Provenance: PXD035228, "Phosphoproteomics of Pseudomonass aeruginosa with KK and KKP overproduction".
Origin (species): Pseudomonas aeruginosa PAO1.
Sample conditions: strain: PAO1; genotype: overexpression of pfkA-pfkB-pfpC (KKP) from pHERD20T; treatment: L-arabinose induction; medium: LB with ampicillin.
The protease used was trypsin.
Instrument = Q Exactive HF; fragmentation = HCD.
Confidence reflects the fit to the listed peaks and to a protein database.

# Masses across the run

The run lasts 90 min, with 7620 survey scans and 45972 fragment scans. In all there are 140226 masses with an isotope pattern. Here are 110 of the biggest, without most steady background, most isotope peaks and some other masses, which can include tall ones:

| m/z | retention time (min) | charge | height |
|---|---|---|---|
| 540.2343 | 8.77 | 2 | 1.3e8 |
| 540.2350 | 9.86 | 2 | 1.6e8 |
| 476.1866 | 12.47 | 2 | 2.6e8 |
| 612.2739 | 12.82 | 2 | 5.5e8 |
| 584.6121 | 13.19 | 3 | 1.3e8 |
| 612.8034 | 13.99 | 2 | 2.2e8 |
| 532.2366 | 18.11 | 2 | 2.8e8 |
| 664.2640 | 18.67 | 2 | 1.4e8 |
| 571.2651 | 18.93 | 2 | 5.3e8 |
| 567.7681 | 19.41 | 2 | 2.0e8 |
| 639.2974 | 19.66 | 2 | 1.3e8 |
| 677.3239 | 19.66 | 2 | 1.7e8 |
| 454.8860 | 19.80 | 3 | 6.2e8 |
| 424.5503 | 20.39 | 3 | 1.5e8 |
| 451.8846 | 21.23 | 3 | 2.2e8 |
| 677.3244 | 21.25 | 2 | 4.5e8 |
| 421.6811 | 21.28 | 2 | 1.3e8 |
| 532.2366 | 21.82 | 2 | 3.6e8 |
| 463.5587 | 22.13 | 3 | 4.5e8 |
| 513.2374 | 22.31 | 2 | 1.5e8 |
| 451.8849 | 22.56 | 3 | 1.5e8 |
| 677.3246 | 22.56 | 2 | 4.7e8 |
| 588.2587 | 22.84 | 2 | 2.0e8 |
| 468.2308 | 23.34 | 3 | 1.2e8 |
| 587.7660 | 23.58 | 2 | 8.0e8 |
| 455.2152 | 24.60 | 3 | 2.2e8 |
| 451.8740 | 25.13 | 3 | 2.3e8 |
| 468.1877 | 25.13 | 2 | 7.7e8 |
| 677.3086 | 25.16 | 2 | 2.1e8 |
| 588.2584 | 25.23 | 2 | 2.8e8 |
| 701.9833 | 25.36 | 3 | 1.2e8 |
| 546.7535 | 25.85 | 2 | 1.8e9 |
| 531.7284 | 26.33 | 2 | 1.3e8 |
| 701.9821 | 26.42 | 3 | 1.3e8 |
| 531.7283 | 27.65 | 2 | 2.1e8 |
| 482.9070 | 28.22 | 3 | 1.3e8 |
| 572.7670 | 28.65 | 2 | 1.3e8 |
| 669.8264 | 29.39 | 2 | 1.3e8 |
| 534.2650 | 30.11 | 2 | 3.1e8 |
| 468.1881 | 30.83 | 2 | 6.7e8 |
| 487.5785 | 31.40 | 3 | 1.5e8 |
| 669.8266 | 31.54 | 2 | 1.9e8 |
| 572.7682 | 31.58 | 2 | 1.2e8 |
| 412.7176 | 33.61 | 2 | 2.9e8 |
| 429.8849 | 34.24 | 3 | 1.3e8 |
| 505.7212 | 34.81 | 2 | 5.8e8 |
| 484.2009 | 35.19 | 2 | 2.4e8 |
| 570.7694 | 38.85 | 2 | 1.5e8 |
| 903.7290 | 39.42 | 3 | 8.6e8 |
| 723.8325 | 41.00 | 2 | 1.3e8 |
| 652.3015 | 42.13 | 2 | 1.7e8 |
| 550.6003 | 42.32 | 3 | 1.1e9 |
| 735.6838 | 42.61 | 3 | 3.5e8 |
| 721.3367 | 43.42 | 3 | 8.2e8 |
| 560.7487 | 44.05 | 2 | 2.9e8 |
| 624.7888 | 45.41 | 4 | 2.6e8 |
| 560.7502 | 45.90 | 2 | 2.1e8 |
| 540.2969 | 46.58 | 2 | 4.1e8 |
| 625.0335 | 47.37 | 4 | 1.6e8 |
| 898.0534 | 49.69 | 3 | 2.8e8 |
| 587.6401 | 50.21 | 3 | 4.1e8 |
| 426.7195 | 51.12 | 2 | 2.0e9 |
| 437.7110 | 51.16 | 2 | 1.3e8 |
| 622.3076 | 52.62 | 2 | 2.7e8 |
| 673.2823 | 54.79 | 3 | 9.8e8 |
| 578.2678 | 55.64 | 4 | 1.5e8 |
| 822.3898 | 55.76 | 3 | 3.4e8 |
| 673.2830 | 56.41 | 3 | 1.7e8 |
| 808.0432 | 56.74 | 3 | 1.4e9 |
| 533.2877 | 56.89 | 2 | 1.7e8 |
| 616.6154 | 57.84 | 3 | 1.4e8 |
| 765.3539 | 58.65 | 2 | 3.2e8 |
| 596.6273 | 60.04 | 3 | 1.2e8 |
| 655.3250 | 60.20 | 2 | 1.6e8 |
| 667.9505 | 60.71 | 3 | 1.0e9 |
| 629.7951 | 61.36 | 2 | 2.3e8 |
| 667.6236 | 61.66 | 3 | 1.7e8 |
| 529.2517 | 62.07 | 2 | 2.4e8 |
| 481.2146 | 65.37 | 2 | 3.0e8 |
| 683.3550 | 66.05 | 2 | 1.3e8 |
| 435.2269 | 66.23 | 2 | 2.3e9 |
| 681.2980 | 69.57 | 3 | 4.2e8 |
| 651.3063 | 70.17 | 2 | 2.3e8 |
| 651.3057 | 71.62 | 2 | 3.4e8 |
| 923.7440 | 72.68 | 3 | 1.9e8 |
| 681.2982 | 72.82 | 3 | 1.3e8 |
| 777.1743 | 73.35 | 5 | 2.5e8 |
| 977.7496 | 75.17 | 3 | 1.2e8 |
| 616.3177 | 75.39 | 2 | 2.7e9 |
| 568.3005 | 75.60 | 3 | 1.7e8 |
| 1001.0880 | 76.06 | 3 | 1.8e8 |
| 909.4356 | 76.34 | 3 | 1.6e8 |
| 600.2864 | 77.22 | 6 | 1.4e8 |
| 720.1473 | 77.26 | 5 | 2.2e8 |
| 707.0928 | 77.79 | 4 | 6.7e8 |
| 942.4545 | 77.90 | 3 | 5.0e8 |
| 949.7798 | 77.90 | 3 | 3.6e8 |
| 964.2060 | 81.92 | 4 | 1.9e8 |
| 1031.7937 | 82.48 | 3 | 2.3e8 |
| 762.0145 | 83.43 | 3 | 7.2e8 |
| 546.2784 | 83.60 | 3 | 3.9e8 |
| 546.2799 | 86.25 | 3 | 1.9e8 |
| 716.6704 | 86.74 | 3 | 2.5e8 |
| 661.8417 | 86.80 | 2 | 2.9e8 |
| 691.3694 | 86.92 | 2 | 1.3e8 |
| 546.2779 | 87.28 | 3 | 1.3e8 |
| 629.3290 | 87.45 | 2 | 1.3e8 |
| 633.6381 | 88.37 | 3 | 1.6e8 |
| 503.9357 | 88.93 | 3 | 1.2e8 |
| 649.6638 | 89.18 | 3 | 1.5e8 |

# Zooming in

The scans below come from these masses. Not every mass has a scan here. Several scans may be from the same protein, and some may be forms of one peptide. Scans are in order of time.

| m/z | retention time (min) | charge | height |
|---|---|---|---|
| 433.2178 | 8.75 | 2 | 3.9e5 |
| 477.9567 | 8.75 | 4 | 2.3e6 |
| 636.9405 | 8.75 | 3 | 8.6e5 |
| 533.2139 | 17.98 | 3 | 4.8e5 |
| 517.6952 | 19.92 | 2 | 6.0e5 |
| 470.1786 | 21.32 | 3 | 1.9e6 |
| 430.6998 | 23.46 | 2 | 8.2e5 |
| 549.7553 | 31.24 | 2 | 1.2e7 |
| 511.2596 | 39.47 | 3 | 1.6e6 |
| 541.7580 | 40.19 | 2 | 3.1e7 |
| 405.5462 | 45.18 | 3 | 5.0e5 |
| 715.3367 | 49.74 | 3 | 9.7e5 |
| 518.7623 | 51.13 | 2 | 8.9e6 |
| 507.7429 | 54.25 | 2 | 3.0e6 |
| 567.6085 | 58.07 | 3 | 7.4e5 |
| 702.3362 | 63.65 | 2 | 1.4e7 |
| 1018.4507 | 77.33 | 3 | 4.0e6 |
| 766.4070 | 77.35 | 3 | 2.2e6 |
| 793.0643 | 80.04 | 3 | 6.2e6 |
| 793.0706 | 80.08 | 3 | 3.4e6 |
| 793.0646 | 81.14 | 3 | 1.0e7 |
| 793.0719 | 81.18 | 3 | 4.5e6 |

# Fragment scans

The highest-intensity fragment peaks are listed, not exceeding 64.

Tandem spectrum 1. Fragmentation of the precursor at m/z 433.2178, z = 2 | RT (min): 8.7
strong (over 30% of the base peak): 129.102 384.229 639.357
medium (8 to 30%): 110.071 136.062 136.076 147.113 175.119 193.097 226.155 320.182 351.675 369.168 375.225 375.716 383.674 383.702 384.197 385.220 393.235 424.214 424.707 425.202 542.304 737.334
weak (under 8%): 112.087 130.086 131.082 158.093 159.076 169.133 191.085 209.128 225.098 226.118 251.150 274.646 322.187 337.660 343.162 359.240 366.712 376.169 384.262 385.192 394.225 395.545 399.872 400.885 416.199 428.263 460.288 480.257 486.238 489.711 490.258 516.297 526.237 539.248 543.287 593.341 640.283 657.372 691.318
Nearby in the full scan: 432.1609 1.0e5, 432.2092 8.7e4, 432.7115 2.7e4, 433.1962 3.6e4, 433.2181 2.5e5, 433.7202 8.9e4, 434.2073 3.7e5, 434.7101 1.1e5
Shortlist:
1. KPNS(+79.97)ALR (prob. 99%)
Ions assigned: 112.09 imm R-NH3; 158.09 y1-NH3; 175.12 y1; 209.13 b2-NH3; 226.16 b2; 320.18 y6-H3PO4 2+; 322.19 b3-H2O; 359.24 y3; 369.17 y6 2+; 384.23 prec-H3PO4 2+; 424.21 prec-H2O 2+; 424.71 prec-NH3 2+; 428.26 y4-H3PO4; 480.26 b5-H3PO4; 526.24 y4; 542.30 y5-H3PO4; 593.34 b6-H3PO4; 639.36 y6-H3PO4; 640.28 y5; 691.32 b6; 737.33 y6

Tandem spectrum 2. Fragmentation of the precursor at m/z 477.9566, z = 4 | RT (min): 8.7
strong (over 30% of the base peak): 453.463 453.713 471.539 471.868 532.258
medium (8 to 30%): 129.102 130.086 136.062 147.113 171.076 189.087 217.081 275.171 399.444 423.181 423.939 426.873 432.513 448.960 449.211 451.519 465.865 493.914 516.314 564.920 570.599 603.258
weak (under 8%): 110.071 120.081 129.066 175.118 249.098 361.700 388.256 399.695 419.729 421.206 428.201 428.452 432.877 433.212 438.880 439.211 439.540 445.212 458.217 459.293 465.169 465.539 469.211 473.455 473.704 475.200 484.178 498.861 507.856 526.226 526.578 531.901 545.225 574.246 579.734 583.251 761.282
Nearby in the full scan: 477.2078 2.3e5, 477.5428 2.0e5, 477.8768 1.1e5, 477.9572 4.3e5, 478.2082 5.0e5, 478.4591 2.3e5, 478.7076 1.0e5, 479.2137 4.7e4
Shortlist:
1. TDDKDREGGDS(+79.97)HGAIGAK (prob. 99%)
Ions assigned: 110.07 imm H; 129.10 y1-H2O; 130.09 y1-NH3; 147.11 y1; 189.09 a2; 217.08 b2; 275.17 y3; 361.70 y8-H3PO4 2+; 388.26 y4; 423.94 y16 4+; 453.46 prec-H3PO4 4+; 453.71 prec-H3PO4 4+ iso1; 459.29 y5; 465.17 b12 3+; 473.46 prec-H2O 4+; 473.70 prec-NH3 4+; 484.18 b13 3+; 507.86 b14 3+; 516.31 y6; 526.58 y15 3+; 545.23 b10 2+; 564.92 y16 3+; 579.73 b11-H3PO4 2+; 603.26 y17 3+; 761.28 b14 2+

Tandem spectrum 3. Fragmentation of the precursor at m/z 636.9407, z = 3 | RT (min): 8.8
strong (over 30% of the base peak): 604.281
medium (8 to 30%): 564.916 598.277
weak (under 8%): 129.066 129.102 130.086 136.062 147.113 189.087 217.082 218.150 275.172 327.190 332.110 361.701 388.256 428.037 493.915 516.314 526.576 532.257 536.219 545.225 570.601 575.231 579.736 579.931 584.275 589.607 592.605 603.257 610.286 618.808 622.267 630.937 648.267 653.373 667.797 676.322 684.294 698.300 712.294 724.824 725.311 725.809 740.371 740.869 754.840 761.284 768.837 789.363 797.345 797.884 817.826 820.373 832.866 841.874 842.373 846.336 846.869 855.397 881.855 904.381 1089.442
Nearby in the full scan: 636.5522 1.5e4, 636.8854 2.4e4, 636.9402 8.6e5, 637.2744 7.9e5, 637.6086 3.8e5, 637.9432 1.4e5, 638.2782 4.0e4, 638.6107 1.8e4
Same neutral mass as scan 2, at another charge and at about the same time. Shared peaks include scan 2's b14 2+, y1, y3, y4, y6, y15 3+, y16 3+ and y17 3+.
Shortlist:
1. TDDKDREGGDS(+79.97)HGAIGAK (prob. 99%)
Ions assigned: 129.07 int(GA); 129.10 y1-H2O; 130.09 y1-NH3; 147.11 y1; 189.09 a2; 217.08 b2; 218.15 y2; 275.17 y3; 327.19 y7 2+; 332.11 b3; 361.70 y8-H3PO4 2+; 388.26 y4; 516.31 y6; 526.58 y15 3+; 536.22 b10-H2O 2+; 545.23 b10 2+; 564.92 y16 3+; 575.23 b5; 579.74 b11-H3PO4 2+; 603.26 y17 3+; 604.28 prec-H3PO4 3+; 618.81 y13-H3PO4 2+; 630.94 prec-H2O 3+; 648.27 b12-H3PO4 2+; 653.37 y7; 667.80 y13 2+; 676.32 y14-H3PO4 2+; 712.29 b14-H3PO4 2+; 725.31 y14 2+; 725.81 y14 2+ iso1; 740.37 y15-H3PO4 2+; 740.87 y15-H3PO4 2+ iso1; 761.28 b14 2+; 768.84 b15-H3PO4 2+; 789.36 y15 2+; 797.35 b16-H3PO4 2+; 797.88 y16-H3PO4 2+; 817.83 b15 2+; 820.37 y8; 832.87 b17-H3PO4 2+; 846.34 b16 2+; 846.87 y16 2+; 855.40 y17-H3PO4 2+; 881.86 b17 2+; 904.38 y17 2+; 1089.44 b10

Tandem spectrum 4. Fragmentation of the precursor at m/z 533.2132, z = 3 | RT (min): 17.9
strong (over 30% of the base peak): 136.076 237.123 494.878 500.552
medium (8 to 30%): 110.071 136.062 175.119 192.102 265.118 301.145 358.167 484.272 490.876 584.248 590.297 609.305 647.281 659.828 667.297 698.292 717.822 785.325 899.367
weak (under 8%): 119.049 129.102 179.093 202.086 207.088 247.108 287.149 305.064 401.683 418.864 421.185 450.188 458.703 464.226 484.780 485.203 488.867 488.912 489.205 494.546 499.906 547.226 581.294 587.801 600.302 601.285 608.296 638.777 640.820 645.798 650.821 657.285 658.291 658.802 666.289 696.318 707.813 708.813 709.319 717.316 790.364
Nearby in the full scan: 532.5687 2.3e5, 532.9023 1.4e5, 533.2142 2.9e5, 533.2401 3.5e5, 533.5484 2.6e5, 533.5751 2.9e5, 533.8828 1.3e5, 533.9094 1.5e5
Shortlist:
1. S(+79.97)HSIGHNSNYMDR (prob. 99%)
Ions assigned: 110.07 imm H; 136.08 imm Y; 175.12 y1; 207.09 b2-H3PO4; 301.15 b6-H3PO4 2+; 305.06 b2; 358.17 b7-H3PO4 2+; 401.68 b8-H3PO4 2+; 421.19 y3; 450.19 y7 2+; 458.70 b9-H3PO4 2+; 464.23 b5-H3PO4; 500.55 prec-H3PO4 3+; 547.23 y9 2+; 584.25 y4; 601.29 b6-H3PO4; 638.78 y11-NH3 2+; 647.28 y11 2+; 698.29 y5; 785.33 y6; 899.37 y7

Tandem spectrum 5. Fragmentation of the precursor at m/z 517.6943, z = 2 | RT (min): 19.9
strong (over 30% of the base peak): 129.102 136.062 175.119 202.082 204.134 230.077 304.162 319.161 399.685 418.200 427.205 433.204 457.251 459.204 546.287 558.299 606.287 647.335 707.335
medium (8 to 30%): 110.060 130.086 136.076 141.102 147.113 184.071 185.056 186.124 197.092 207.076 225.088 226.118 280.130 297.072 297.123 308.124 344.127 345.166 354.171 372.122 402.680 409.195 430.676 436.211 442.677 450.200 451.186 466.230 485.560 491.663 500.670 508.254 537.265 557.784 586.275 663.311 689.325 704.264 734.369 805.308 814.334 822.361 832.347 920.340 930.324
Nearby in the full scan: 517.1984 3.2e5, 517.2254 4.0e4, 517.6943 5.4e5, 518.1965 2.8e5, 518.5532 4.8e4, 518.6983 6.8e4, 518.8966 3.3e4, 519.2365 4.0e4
Shortlist:
1. NDTS(+79.97)AFDGK (prob. 99%)
Ions assigned: 129.10 y1-H2O; 130.09 y1-NH3; 147.11 y1; 186.12 y2-H2O; 202.08 a2; 204.13 y2; 230.08 b2; 319.16 y3; 354.17 y7-H3PO4 2+; 466.23 y4; 537.27 y5; 606.29 y6-H3PO4; 704.26 y6; 707.34 y7-H3PO4; 805.31 y7; 822.36 y8-H3PO4; 920.34 y8

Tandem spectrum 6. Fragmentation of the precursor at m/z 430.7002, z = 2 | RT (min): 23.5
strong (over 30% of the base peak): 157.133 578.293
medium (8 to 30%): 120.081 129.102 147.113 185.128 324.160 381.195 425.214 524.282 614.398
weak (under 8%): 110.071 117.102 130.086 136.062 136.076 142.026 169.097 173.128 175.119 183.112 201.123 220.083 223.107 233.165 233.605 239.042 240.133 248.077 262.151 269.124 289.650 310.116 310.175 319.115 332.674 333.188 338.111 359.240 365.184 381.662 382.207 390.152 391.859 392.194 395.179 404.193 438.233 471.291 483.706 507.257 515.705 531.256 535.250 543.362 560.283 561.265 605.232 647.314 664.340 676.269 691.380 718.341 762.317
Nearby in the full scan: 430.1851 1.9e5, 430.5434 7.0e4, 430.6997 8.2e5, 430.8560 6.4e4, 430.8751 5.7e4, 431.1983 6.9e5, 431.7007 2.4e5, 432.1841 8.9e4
Shortlist:
1. AIAS(+79.97)GAYK (prob. 98%)
Ions assigned: 129.10 y1-H2O; 130.09 y1-NH3; 136.08 imm Y; 147.11 y1; 157.13 a2; 185.13 b2; 239.04 int(AS(+79.97)); 289.65 y6-H3PO4 2+; 310.18 y2; 382.21 b5-H3PO4; 395.18 y7 2+; 438.23 y4; 507.26 y5-H3PO4; 578.29 y6-H3PO4; 605.23 y5; 676.27 y6; 691.38 y7-H3PO4

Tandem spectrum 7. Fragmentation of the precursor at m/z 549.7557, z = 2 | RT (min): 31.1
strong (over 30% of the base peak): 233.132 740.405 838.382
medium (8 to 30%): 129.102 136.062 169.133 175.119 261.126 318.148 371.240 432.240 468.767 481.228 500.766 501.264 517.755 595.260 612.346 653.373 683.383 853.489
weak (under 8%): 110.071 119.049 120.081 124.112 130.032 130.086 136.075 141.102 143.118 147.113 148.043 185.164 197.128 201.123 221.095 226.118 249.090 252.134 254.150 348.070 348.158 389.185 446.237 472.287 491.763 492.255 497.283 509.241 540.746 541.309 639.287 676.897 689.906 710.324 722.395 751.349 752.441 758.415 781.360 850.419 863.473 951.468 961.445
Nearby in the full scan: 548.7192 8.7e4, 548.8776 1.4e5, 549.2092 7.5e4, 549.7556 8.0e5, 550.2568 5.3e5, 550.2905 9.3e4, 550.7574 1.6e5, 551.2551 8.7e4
Shortlist:
1. M(+15.99)IGAAS(+79.97)TPVR (prob. 95%)
2. M(+15.99)IGAAST(+79.97)PVR (prob. 5%)
These differ only in where the modification sits.
Ions assigned (first sequence): 175.12 y1; 197.13 b2-CH4SO; 233.13 a2; 254.15 b3-CH4SO; 261.13 b2; 318.15 b3; 371.24 y3; 389.19 b4; 472.29 y4; 500.77 prec-H3PO4 2+; 501.26 prec-H3PO4 2+ iso1; 517.76 prec-CH4SO 2+; 540.75 prec-H2O 2+; 541.31 y5-H3PO4; 612.35 y6-H3PO4; 639.29 y5; 683.38 y7-H3PO4; 710.32 y6; 740.41 y8-H3PO4; 781.36 y7; 838.38 y8; 853.49 y9-H3PO4; 951.47 y9

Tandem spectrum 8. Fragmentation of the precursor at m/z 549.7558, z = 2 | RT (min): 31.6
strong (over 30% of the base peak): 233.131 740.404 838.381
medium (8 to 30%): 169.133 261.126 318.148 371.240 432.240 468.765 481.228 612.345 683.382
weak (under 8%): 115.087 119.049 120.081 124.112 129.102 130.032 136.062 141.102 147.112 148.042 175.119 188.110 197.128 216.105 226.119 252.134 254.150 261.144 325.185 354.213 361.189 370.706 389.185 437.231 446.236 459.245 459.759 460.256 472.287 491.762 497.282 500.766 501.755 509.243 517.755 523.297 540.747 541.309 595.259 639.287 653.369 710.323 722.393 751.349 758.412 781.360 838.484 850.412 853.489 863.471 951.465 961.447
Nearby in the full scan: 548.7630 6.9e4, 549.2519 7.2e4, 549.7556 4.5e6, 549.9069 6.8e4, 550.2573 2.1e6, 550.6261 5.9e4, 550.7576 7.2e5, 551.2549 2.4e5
Same precursor as scan 7. The peaks in common include that scan's y1, y3, y4, y5, y6, y7, y8 and y9.
Shortlist:
1. M(+15.99)IGAAS(+79.97)TPVR (prob. 95%)
Ions assigned: 175.12 y1; 197.13 b2-CH4SO; 233.13 a2; 254.15 b3-CH4SO; 261.13 b2; 318.15 b3; 325.19 b4-CH4SO; 354.21 y3-NH3; 361.19 a4; 370.71 y8-H3PO4 2+; 371.24 y3; 389.19 b4; 472.29 y4; 500.77 prec-H3PO4 2+; 517.76 prec-CH4SO 2+; 540.75 prec-H2O 2+; 541.31 y5-H3PO4; 612.35 y6-H3PO4; 639.29 y5; 683.38 y7-H3PO4; 710.32 y6; 740.40 y8-H3PO4; 781.36 y7; 838.38 y8; 853.49 y9-H3PO4; 951.47 y9

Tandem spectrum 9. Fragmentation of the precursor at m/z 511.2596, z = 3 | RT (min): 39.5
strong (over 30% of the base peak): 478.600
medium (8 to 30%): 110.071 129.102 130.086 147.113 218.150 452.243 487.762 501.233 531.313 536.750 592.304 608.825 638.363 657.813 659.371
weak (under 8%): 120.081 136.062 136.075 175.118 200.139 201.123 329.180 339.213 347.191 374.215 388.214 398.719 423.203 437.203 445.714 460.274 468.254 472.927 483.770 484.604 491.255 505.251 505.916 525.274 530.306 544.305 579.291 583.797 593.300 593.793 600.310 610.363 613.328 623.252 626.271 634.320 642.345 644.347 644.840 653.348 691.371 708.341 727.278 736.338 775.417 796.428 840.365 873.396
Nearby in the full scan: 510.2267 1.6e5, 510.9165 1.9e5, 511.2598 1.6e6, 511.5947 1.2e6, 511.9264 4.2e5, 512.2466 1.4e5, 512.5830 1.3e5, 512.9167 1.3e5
Shortlist:
1. RLS(+79.97)EGLHQAIEAK (prob. 99%)
Ions assigned: 110.07 imm H; 129.10 y1-H2O; 130.09 y1-NH3; 147.11 y1; 200.14 y2-H2O; 201.12 y2-NH3; 218.15 y2; 329.18 y3-H2O; 339.21 b3-H3PO4; 347.19 y3; 388.21 b7-H3PO4 2+; 398.72 y7 2+; 437.20 b7 2+; 452.24 b8-H3PO4 2+; 460.27 y4; 468.25 b4-H3PO4; 478.60 prec-H3PO4 3+; 483.77 y9 2+; 487.76 b9-H3PO4 2+; 501.23 b8 2+; 505.25 prec-H2O 3+; 525.27 b5-H3PO4; 531.31 y5; 536.75 b9 2+; 544.31 b10-H3PO4 2+; 608.83 b11-H3PO4 2+; 623.25 b5; 638.36 b6-H3PO4; 642.35 y6-NH3; 644.35 b12-H3PO4 2+; 657.81 b11 2+; 659.37 y6; 708.34 a6; 736.34 b6; 775.42 b7-H3PO4; 796.43 y7; 873.40 b7

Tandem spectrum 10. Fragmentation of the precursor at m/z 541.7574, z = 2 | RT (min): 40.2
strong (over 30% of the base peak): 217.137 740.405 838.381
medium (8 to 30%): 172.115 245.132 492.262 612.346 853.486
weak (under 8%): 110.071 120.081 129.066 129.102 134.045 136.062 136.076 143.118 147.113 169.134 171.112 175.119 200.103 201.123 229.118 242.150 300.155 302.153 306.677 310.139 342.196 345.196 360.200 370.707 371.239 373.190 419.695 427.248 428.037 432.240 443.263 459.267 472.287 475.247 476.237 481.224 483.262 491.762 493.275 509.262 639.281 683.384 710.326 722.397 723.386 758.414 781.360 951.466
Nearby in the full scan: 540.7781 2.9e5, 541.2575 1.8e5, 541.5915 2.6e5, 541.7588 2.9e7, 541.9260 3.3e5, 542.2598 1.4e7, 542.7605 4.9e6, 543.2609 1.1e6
Against scan 7, this peptide measures about 16.00 Da lighter. The peaks in common include scan 7's y1, y3, y4, y5, y6, y7, y8 and y9. Shifted by that mass: scan 7's b2 to 245.13, b3 to 302.15, b4 to 373.19.
Shortlist:
1. MIGAAS(+79.97)TPVR (prob. 95%)
2. MIGAAST(+79.97)PVR (prob. 5%)
These differ only in where the modification sits.
Ions assigned (first sequence): 129.07 int(GA); 143.12 int(IG-CO); 171.11 int(IG); 175.12 y1; 200.10 int(GAA); 217.14 a2; 242.15 int(IGA); 245.13 b2; 302.15 b3; 306.68 y6-H3PO4 2+; 342.20 y7-H3PO4 2+; 345.20 a4; 370.71 y8-H3PO4 2+; 371.24 y3; 373.19 b4; 419.70 y8 2+; 427.25 y9-H3PO4 2+; 472.29 y4; 476.24 y9 2+; 612.35 y6-H3PO4; 639.28 y5; 683.38 y7-H3PO4; 710.33 y6; 740.41 y8-H3PO4; 781.36 y7; 838.38 y8; 853.49 y9-H3PO4; 951.47 y9

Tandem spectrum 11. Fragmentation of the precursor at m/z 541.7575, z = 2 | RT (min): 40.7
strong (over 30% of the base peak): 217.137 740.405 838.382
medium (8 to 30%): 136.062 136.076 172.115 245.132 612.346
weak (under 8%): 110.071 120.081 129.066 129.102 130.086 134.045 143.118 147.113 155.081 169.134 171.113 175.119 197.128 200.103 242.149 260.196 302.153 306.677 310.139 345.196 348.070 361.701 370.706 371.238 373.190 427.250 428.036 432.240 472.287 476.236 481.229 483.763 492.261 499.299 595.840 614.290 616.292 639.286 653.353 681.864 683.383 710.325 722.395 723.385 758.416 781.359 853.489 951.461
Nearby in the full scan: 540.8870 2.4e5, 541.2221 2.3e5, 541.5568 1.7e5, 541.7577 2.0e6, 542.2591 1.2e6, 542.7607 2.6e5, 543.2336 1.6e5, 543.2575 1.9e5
Same precursor as scan 10. Shared peaks include that scan's y3, y4, y5, y6, y7, y8, y9 and y9 2+.
Shortlist:
1. MIGAAS(+79.97)TPVR (prob. 95%)
Ions assigned: 129.07 int(GA); 143.12 int(IG-CO); 169.13 int(PV-CO); 171.11 int(IG); 175.12 y1; 197.13 int(PV); 200.10 int(GAA); 217.14 a2; 242.15 int(IGA); 245.13 b2; 302.15 b3; 306.68 y6-H3PO4 2+; 345.20 a4; 370.71 y8-H3PO4 2+; 371.24 y3; 373.19 b4; 427.25 y9-H3PO4 2+; 472.29 y4; 476.24 y9 2+; 612.35 y6-H3PO4; 614.29 b7-H3PO4; 639.29 y5; 683.38 y7-H3PO4; 710.33 y6; 740.41 y8-H3PO4; 781.36 y7; 838.38 y8; 853.49 y9-H3PO4; 951.46 y9

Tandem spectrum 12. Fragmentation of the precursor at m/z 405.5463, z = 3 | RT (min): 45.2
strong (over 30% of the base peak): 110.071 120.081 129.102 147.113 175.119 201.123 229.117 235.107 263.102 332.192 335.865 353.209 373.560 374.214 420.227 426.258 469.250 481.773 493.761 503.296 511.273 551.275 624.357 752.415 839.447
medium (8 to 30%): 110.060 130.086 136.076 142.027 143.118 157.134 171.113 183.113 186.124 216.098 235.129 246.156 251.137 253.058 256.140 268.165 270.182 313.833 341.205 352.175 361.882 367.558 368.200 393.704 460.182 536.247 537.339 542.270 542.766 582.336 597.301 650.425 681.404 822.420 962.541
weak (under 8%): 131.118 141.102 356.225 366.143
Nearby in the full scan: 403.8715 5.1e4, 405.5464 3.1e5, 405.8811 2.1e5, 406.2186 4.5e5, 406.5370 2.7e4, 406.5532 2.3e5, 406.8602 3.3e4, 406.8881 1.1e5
Shortlist:
1. IDFSQLHQAR (prob. 99%)
Ions assigned: 110.07 imm H; 120.08 imm F; 175.12 y1; 201.12 a2; 216.10 int(SQ); 229.12 b2; 235.11 int(FS); 246.16 y2; 256.14 y4 2+; 263.10 int(DF); 368.20 y6-NH3 2+; 374.21 y3; 420.23 y7 2+; 493.76 y8 2+; 511.27 y4; 542.27 y9-H2O 2+; 542.77 y9-NH3 2+; 551.28 y9 2+; 624.36 y5; 752.42 y6; 822.42 y7-NH3; 839.45 y7

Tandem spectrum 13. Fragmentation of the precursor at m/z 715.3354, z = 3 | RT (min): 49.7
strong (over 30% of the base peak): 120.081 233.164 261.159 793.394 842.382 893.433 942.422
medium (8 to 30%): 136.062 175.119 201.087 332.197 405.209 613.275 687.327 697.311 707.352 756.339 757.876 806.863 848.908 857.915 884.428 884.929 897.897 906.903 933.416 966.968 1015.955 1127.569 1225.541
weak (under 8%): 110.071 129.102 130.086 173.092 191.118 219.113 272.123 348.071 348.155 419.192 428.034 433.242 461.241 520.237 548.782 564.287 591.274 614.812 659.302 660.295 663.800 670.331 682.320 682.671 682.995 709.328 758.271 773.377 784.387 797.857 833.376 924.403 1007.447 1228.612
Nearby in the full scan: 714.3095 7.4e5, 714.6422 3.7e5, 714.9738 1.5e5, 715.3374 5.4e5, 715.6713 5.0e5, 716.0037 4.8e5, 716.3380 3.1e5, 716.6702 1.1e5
Shortlist:
1. IFAEATGQTPEKIS(+79.97)ADTER (prob. 99%)
Ions assigned: 120.08 imm F; 173.09 int(AT); 175.12 y1; 191.12 int(FA-CO); 201.09 int(AE); 219.11 int(FA); 233.16 a2; 261.16 b2; 272.12 int(AEA); 332.20 b3; 348.16 int(FAE); 405.21 y3; 419.19 int(FAEA); 433.24 a4; 461.24 b4; 520.24 y4; 564.29 y10-H3PO4 2+; 591.27 y5; 613.28 y10 2+; 614.81 y11-H3PO4 2+; 660.30 y6-H3PO4; 663.80 y11 2+; 682.67 prec-H3PO4 3+; 707.35 y13-H3PO4 2+; 709.33 prec-H2O 3+; 756.34 y13 2+; 757.88 y14-H3PO4 2+; 758.27 y6; 773.38 y7-H3PO4; 793.39 y15-H3PO4 2+; 797.86 y14-H2O 2+; 806.86 y14 2+; 833.38 y15-H2O 2+; 842.38 y15 2+; 857.92 y16-H3PO4 2+; 893.43 y17-H3PO4 2+; 897.90 y16-H2O 2+; 906.90 y16 2+; 933.42 y17-H2O 2+; 942.42 y17 2+; 966.97 y18-H3PO4 2+; 1007.45 y18-NH3 2+; 1015.96 y18 2+; 1127.57 y10-H3PO4; 1225.54 y10; 1228.61 y11-H3PO4

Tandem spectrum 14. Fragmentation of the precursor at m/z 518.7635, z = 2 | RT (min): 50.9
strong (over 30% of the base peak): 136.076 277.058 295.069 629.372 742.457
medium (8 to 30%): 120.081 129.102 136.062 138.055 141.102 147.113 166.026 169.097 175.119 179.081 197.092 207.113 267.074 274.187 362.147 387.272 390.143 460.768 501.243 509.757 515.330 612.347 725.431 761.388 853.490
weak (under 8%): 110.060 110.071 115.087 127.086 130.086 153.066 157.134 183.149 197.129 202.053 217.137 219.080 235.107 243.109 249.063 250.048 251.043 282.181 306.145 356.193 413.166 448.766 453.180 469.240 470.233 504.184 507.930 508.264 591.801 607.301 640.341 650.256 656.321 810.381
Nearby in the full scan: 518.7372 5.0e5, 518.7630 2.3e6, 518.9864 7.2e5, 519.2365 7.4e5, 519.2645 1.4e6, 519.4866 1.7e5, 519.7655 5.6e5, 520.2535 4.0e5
Shortlist:
1. (+42.01)-AT(+79.97)INQLVR (prob. 95%)
Ions assigned: 175.12 y1; 197.09 b2-H3PO4; 243.11 int(NQ); 267.07 a2; 274.19 y2; 277.06 b2-H2O; 295.07 b2; 356.19 int(INQ); 387.27 y3; 390.14 b3-H2O; 504.18 b4-H2O; 509.76 prec-H2O 2+; 515.33 y4; 612.35 y5-NH3; 629.37 y5; 650.26 b5; 725.43 y6-NH3; 742.46 y6

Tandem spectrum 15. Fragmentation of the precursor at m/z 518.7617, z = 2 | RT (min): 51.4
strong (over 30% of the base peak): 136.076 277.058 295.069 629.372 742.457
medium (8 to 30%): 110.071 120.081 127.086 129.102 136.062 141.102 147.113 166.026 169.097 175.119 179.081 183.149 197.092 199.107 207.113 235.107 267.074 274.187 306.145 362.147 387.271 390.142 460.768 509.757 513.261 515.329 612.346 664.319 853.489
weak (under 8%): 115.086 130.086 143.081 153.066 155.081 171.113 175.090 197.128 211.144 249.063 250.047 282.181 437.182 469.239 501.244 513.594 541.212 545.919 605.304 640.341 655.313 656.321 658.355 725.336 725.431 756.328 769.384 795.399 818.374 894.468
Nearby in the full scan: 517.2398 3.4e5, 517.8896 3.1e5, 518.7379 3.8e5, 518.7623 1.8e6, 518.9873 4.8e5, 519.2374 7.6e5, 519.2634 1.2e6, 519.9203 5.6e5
The same precursor as scan 14. Recurring here: that scan's b2, y1, y2, y3, y4, y5 and y6.
Shortlist:
1. (+42.01)-AT(+79.97)INQLVR (prob. 95%)
Ions assigned: 175.12 y1; 197.09 b2-H3PO4; 267.07 a2; 274.19 y2; 277.06 b2-H2O; 295.07 b2; 387.27 y3; 390.14 b3-H2O; 509.76 prec-H2O 2+; 515.33 y4; 612.35 y5-NH3; 629.37 y5; 725.43 y6-NH3; 742.46 y6

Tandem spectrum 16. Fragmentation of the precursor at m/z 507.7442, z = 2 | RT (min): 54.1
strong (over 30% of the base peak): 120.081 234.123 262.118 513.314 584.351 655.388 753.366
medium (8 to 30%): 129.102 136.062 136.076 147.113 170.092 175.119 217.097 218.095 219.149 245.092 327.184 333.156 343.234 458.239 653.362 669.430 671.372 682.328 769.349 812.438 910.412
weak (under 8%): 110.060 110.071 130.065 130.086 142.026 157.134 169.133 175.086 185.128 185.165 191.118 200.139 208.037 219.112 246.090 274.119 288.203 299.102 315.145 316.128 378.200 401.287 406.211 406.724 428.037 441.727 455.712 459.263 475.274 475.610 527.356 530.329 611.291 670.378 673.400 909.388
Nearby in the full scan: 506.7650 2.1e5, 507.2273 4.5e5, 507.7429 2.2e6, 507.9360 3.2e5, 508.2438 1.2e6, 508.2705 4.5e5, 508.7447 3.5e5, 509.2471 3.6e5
Shortlist:
1. NFAAGS(+79.97)LVR (prob. 98%)
Ions assigned: 120.08 imm F; 175.12 y1; 191.12 int(FA-CO); 219.11 int(FA); 234.12 a2; 245.09 b2-NH3; 262.12 b2; 315.15 b3-H2O; 316.13 b3-NH3; 333.16 b3; 513.31 y5-H3PO4; 584.35 y6-H3PO4; 611.29 y5; 655.39 y7-H3PO4; 682.33 y6; 753.37 y7

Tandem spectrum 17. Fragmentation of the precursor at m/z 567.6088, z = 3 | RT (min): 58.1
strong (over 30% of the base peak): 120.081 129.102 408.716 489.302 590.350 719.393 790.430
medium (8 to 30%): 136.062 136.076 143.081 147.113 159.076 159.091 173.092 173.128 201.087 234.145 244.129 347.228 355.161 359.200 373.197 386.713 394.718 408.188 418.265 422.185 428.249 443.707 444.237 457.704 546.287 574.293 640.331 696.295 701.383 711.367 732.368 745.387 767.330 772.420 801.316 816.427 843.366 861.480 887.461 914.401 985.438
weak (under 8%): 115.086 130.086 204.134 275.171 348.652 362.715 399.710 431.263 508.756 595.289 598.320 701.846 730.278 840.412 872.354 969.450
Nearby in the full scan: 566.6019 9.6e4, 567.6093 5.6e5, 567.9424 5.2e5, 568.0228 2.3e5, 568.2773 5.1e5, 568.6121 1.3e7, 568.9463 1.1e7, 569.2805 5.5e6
Shortlist:
1. KDALPDAEEWDGVAGK (prob. 90%)
Ions assigned: 129.10 y1-H2O; 130.09 y1-NH3; 147.11 y1; 159.09 imm W; 204.13 y2; 244.13 b2; 275.17 y3; 428.25 b4; 431.26 y5; 546.29 y6; 640.33 b6; 711.37 b7; 732.37 y7; 840.41 b8; 969.45 b9

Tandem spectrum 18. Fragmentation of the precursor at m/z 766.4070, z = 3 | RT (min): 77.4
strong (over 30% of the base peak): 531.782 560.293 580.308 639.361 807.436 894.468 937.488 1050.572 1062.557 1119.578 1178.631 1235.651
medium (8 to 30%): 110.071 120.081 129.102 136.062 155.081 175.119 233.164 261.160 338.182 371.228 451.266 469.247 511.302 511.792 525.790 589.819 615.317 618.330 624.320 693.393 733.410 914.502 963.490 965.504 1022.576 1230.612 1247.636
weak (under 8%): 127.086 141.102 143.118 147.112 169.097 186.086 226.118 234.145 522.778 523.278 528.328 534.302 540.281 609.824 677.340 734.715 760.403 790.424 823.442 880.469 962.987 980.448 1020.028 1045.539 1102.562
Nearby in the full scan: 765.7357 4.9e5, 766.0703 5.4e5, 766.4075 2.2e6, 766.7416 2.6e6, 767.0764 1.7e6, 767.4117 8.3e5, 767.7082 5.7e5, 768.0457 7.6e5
Shortlist:
1. FLLHQPSGGIQGPASNIEIYR (prob. 99%)
Ions assigned: 110.07 imm H; 120.08 imm F; 127.09 int(GP-CO); 141.10 int(PA-CO); 155.08 int(GP); 169.10 int(PA); 175.12 y1; 186.09 int(QG); 226.12 int(QP); 233.16 a2; 261.16 b2; 338.18 y2; 451.27 y3; 469.25 b9 2+; 511.30 b4; 522.78 y9-H2O 2+; 523.28 y9-H2O 2+ iso1; 525.79 b10 2+; 531.78 y9 2+; 540.28 int(PSGGIQ); 560.29 y10 2+; 580.31 y4; 589.82 b11 2+; 615.32 y11-H2O 2+; 618.33 b12 2+; 624.32 y11 2+; 639.36 b5; 693.39 y5; 760.40 prec-H2O 3+; 807.44 y6; 823.44 b7; 880.47 b8; 894.47 y7; 937.49 b9; 965.50 y8; 1022.58 a10; 1045.54 y9-NH3; 1050.57 b10; 1062.56 y9; 1119.58 y10; 1178.63 b11; 1230.61 y11-NH3; 1235.65 b12; 1247.64 y11

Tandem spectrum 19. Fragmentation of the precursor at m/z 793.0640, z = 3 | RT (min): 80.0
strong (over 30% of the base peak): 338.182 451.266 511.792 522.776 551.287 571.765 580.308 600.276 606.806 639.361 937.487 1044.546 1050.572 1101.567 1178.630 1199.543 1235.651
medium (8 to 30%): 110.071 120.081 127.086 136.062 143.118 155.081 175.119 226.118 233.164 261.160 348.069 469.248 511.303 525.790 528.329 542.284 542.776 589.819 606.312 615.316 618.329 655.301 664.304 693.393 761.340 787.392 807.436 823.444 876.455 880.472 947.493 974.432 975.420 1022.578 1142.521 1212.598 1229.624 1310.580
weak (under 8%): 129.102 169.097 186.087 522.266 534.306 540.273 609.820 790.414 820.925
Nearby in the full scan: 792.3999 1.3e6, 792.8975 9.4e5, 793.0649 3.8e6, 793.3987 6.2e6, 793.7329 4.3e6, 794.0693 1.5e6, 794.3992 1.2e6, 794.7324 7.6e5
Relative to scan 18, the neutral mass is about 79.97 Da heavier. The peaks in common include scan 18's b12, b12 2+, y1, y2, y3, y4, y5 and y6. Shifted by that mass, divided by the ion's charge: that scan's y7 to 974.43, y9 to 1142.52, y9 2+ to 571.77, y10 to 1199.54, y10 2+ to 600.28.
Shortlist:
1. FLLHQPSGGIQGPAS(+79.97)NIEIYR (prob. 99%)
Ions assigned: 110.07 imm H; 120.08 imm F; 127.09 int(GP-CO); 155.08 int(GP); 169.10 int(PA); 175.12 y1; 186.09 int(QG); 226.12 int(QP); 233.16 a2; 261.16 b2; 338.18 y2; 451.27 y3; 469.25 b9 2+; 511.30 b4; 522.78 y9-H3PO4 2+; 525.79 b10 2+; 540.27 int(PSGGIQ); 551.29 y10-H3PO4 2+; 571.77 y9 2+; 580.31 y4; 589.82 b11 2+; 600.28 y10 2+; 609.82 b12-NH3 2+; 615.32 y11-H3PO4 2+; 618.33 b12 2+; 639.36 b5; 655.30 y11-H2O 2+; 664.30 y11 2+; 693.39 y5; 787.39 prec-NH3 3+; 790.41 y6-NH3; 807.44 y6; 820.93 y16-H3PO4 2+; 823.44 b7; 876.46 y7-H3PO4; 880.47 b8; 937.49 b9; 947.49 y8-H3PO4; 974.43 y7; 1022.58 a10; 1044.55 y9-H3PO4; 1050.57 b10; 1101.57 y10-H3PO4; 1142.52 y9; 1178.63 b11; 1199.54 y10; 1229.62 y11-H3PO4; 1235.65 b12; 1310.58 y11-NH3

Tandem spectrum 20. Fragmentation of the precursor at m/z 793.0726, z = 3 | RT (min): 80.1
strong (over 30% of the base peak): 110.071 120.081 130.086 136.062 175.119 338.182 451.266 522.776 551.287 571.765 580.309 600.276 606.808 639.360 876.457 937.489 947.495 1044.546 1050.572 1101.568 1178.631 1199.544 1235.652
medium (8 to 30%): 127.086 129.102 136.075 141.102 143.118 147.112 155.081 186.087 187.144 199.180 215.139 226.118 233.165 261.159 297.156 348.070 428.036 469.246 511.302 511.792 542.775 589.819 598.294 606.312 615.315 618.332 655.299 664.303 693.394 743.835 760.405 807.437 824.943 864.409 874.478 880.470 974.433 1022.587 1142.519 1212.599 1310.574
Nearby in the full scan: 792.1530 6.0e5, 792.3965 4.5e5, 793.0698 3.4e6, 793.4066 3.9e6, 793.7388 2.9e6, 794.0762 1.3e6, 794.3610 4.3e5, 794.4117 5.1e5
The same precursor as scan 19 and at about the same time. The peaks in common include that scan's y5, y6, y7, y9, y9 2+, y10, y10 2+ and y11 2+.
Shortlist:
1. FLLHQPSGGIQGPAS(+79.97)NIEIYR (prob. 90%)
Ions assigned: 110.07 imm H; 120.08 imm F; 127.09 int(GP-CO); 136.08 imm Y; 155.08 int(GP); 175.12 y1; 186.09 int(QG); 226.12 int(QP); 233.17 a2; 261.16 b2; 338.18 y2; 451.27 y3; 469.25 b9 2+; 511.30 b4; 522.78 y9-H3PO4 2+; 551.29 y10-H3PO4 2+; 571.77 y9 2+; 580.31 y4; 589.82 b11 2+; 600.28 y10 2+; 615.32 y11-H3PO4 2+; 618.33 b12 2+; 639.36 b5; 655.30 y11-H2O 2+; 664.30 y11 2+; 693.39 y5; 760.41 prec-H3PO4 3+; 807.44 y6; 876.46 y7-H3PO4; 880.47 b8; 937.49 b9; 947.50 y8-H3PO4; 974.43 y7; 1044.55 y9-H3PO4; 1050.57 b10; 1101.57 y10-H3PO4; 1142.52 y9; 1178.63 b11; 1199.54 y10; 1235.65 b12; 1310.57 y11-NH3

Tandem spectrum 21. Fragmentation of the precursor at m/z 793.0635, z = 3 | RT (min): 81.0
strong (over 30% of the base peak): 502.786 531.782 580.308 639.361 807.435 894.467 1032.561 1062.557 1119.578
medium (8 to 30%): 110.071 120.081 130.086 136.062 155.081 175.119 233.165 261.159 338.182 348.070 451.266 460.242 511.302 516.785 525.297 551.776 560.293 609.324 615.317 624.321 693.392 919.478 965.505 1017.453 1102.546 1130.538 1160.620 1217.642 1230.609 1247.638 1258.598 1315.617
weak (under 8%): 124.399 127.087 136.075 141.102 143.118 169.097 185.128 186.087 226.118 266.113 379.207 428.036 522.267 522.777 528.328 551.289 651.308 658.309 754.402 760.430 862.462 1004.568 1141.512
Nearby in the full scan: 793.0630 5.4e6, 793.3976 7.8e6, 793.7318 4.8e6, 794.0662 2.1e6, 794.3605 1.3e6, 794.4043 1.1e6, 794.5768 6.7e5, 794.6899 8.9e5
Same precursor as scan 19. A modification may sit on another residue here, which would move the fragments between the two sites. Recurring here: scan 19's b4, b5, y1, y2, y3, y4, y5 and y6.
Shortlist:
1. FLLHQPS(+79.97)GGIQGPASNIEIYR (prob. 99%)
Ions assigned: 110.07 imm H; 120.08 imm F; 127.09 int(GP-CO); 136.08 imm Y; 141.10 int(PA-CO); 155.08 int(GP); 169.10 int(PA); 175.12 y1; 186.09 int(QG); 226.12 int(QP); 233.17 a2; 261.16 b2; 338.18 y2; 379.21 int(LHQ); 451.27 y3; 460.24 b9-H3PO4 2+; 511.30 b4; 516.79 b10-H3PO4 2+; 522.78 y9-H2O 2+; 531.78 y9 2+; 551.29 y10-H2O 2+; 551.78 y10-NH3 2+; 560.29 y10 2+; 580.31 y4; 609.32 b12-H3PO4 2+; 615.32 y11-H2O 2+; 624.32 y11 2+; 639.36 b5; 658.31 b12 2+; 693.39 y5; 807.44 y6; 862.46 b8-H3PO4; 894.47 y7; 919.48 b9-H3PO4; 965.51 y8; 1017.45 b9; 1032.56 b10-H3PO4; 1062.56 y9; 1102.55 y10-NH3; 1119.58 y10; 1130.54 b10; 1160.62 b11-H3PO4; 1217.64 b12-H3PO4; 1230.61 y11-NH3; 1247.64 y11; 1258.60 b11; 1315.62 b12

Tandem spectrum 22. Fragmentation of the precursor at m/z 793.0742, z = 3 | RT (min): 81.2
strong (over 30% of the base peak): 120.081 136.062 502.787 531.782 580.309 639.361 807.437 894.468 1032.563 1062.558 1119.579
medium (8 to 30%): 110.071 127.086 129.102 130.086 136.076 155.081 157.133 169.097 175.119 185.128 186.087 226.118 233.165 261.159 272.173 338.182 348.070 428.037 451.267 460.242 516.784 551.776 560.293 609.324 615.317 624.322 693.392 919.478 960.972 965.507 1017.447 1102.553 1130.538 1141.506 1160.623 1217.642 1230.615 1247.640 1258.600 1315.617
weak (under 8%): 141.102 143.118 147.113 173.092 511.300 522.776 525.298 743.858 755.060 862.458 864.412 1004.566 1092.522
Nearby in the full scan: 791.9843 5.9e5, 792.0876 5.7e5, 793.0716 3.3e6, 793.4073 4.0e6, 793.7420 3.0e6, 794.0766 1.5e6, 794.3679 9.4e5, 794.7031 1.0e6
Same precursor as scan 20. A modification may sit on another residue here, which would move the fragments between the two sites. The peaks in common include scan 20's b4, b5, y1, y2, y3, y4, y5 and y6.
Shortlist:
1. FLLHQPS(+79.97)GGIQGPASNIEIYR (prob. 90%)
Ions assigned: 110.07 imm H; 120.08 imm F; 127.09 int(GP-CO); 136.08 imm Y; 141.10 int(PA-CO); 155.08 int(GP); 169.10 int(PA); 175.12 y1; 186.09 int(QG); 226.12 int(QP); 233.17 a2; 261.16 b2; 338.18 y2; 451.27 y3; 460.24 b9-H3PO4 2+; 511.30 b4; 516.78 b10-H3PO4 2+; 522.78 y9-H2O 2+; 531.78 y9 2+; 551.78 y10-NH3 2+; 560.29 y10 2+; 580.31 y4; 609.32 b12-H3PO4 2+; 615.32 y11-H2O 2+; 624.32 y11 2+; 639.36 b5; 693.39 y5; 807.44 y6; 862.46 b8-H3PO4; 894.47 y7; 919.48 b9-H3PO4; 965.51 y8; 1017.45 b9; 1032.56 b10-H3PO4; 1062.56 y9; 1102.55 y10-NH3; 1119.58 y10; 1130.54 b10; 1160.62 b11-H3PO4; 1217.64 b12-H3PO4; 1230.62 y11-NH3; 1247.64 y11; 1258.60 b11; 1315.62 b12

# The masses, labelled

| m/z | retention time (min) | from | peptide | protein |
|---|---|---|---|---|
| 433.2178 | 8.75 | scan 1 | KPNS(+79.97)ALR | rpsL |
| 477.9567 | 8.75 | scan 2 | TDDKDREGGDS(+79.97)HGAIGAK | clpP2 |
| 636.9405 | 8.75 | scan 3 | TDDKDREGGDS(+79.97)HGAIGAK | clpP2 |
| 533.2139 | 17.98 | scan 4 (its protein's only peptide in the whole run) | S(+79.97)HSIGHNSNYMDR | PA1769 (rests on one peptide) |
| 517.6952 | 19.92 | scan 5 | NDTS(+79.97)AFDGK | purC |
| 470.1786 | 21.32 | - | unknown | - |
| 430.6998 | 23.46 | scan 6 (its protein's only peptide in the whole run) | AIAS(+79.97)GAYK | spuF (rests on one peptide) |
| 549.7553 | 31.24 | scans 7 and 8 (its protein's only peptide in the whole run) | M(+15.99)IGAAS(+79.97)TPVR | Sulfate transport system permease protein CysW (A0A9P1VV58) (rests on one peptide) |
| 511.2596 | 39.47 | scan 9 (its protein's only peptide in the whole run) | RLS(+79.97)EGLHQAIEAK | secA (rests on one peptide) |
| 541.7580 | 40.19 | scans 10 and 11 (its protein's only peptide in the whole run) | MIGAAS(+79.97)TPVR | Sulfate transport system permease protein CysW (A0A9P1VV58) (rests on one peptide) |
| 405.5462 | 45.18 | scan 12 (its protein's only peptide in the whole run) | IDFSQLHQAR | chiC (rests on one peptide) |
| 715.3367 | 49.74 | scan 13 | IFAEATGQTPEKIS(+79.97)ADTER | clpP2 |
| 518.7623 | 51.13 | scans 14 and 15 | (+42.01)-AT(+79.97)INQLVR | rpsL |
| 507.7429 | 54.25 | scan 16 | NFAAGS(+79.97)LVR | purC |
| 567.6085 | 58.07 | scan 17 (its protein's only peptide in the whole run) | KDALPDAEEWDGVAGK | fdxA (rests on one peptide) |
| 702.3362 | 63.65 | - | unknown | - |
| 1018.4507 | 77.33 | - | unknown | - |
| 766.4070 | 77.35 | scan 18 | FLLHQPSGGIQGPASNIEIYR | clpP2 |
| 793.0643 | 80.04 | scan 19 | FLLHQPSGGIQGPAS(+79.97)NIEIYR | clpP2 |
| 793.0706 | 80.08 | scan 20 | FLLHQPSGGIQGPAS(+79.97)NIEIYR | clpP2 |
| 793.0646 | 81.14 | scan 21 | FLLHQPS(+79.97)GGIQGPASNIEIYR | clpP2 |
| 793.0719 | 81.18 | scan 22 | FLLHQPS(+79.97)GGIQGPASNIEIYR | clpP2 |

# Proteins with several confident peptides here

- Scans 1, 14 and 15: 2 peptides of Small ribosomal subunit protein uS12 (rpsL, Q9HWD0). These scans cover residues 2-9 and 44-50 of its 123 residues.
- Scans 2, 3, 13, 18, 19, 20, 21 and 22: 3 peptides of ATP-dependent Clp protease proteolytic subunit 2 (clpP2, Q9HYR9). These scans cover residues 3-20, 120-140 and 153-171 of its 201 residues.
- Scans 5 and 16: 2 peptides of Phosphoribosylaminoimidazole-succinocarboxamide synthase (purC, Q9I4W0). These scans cover residues 30-38 and 95-103 of its 236 residues.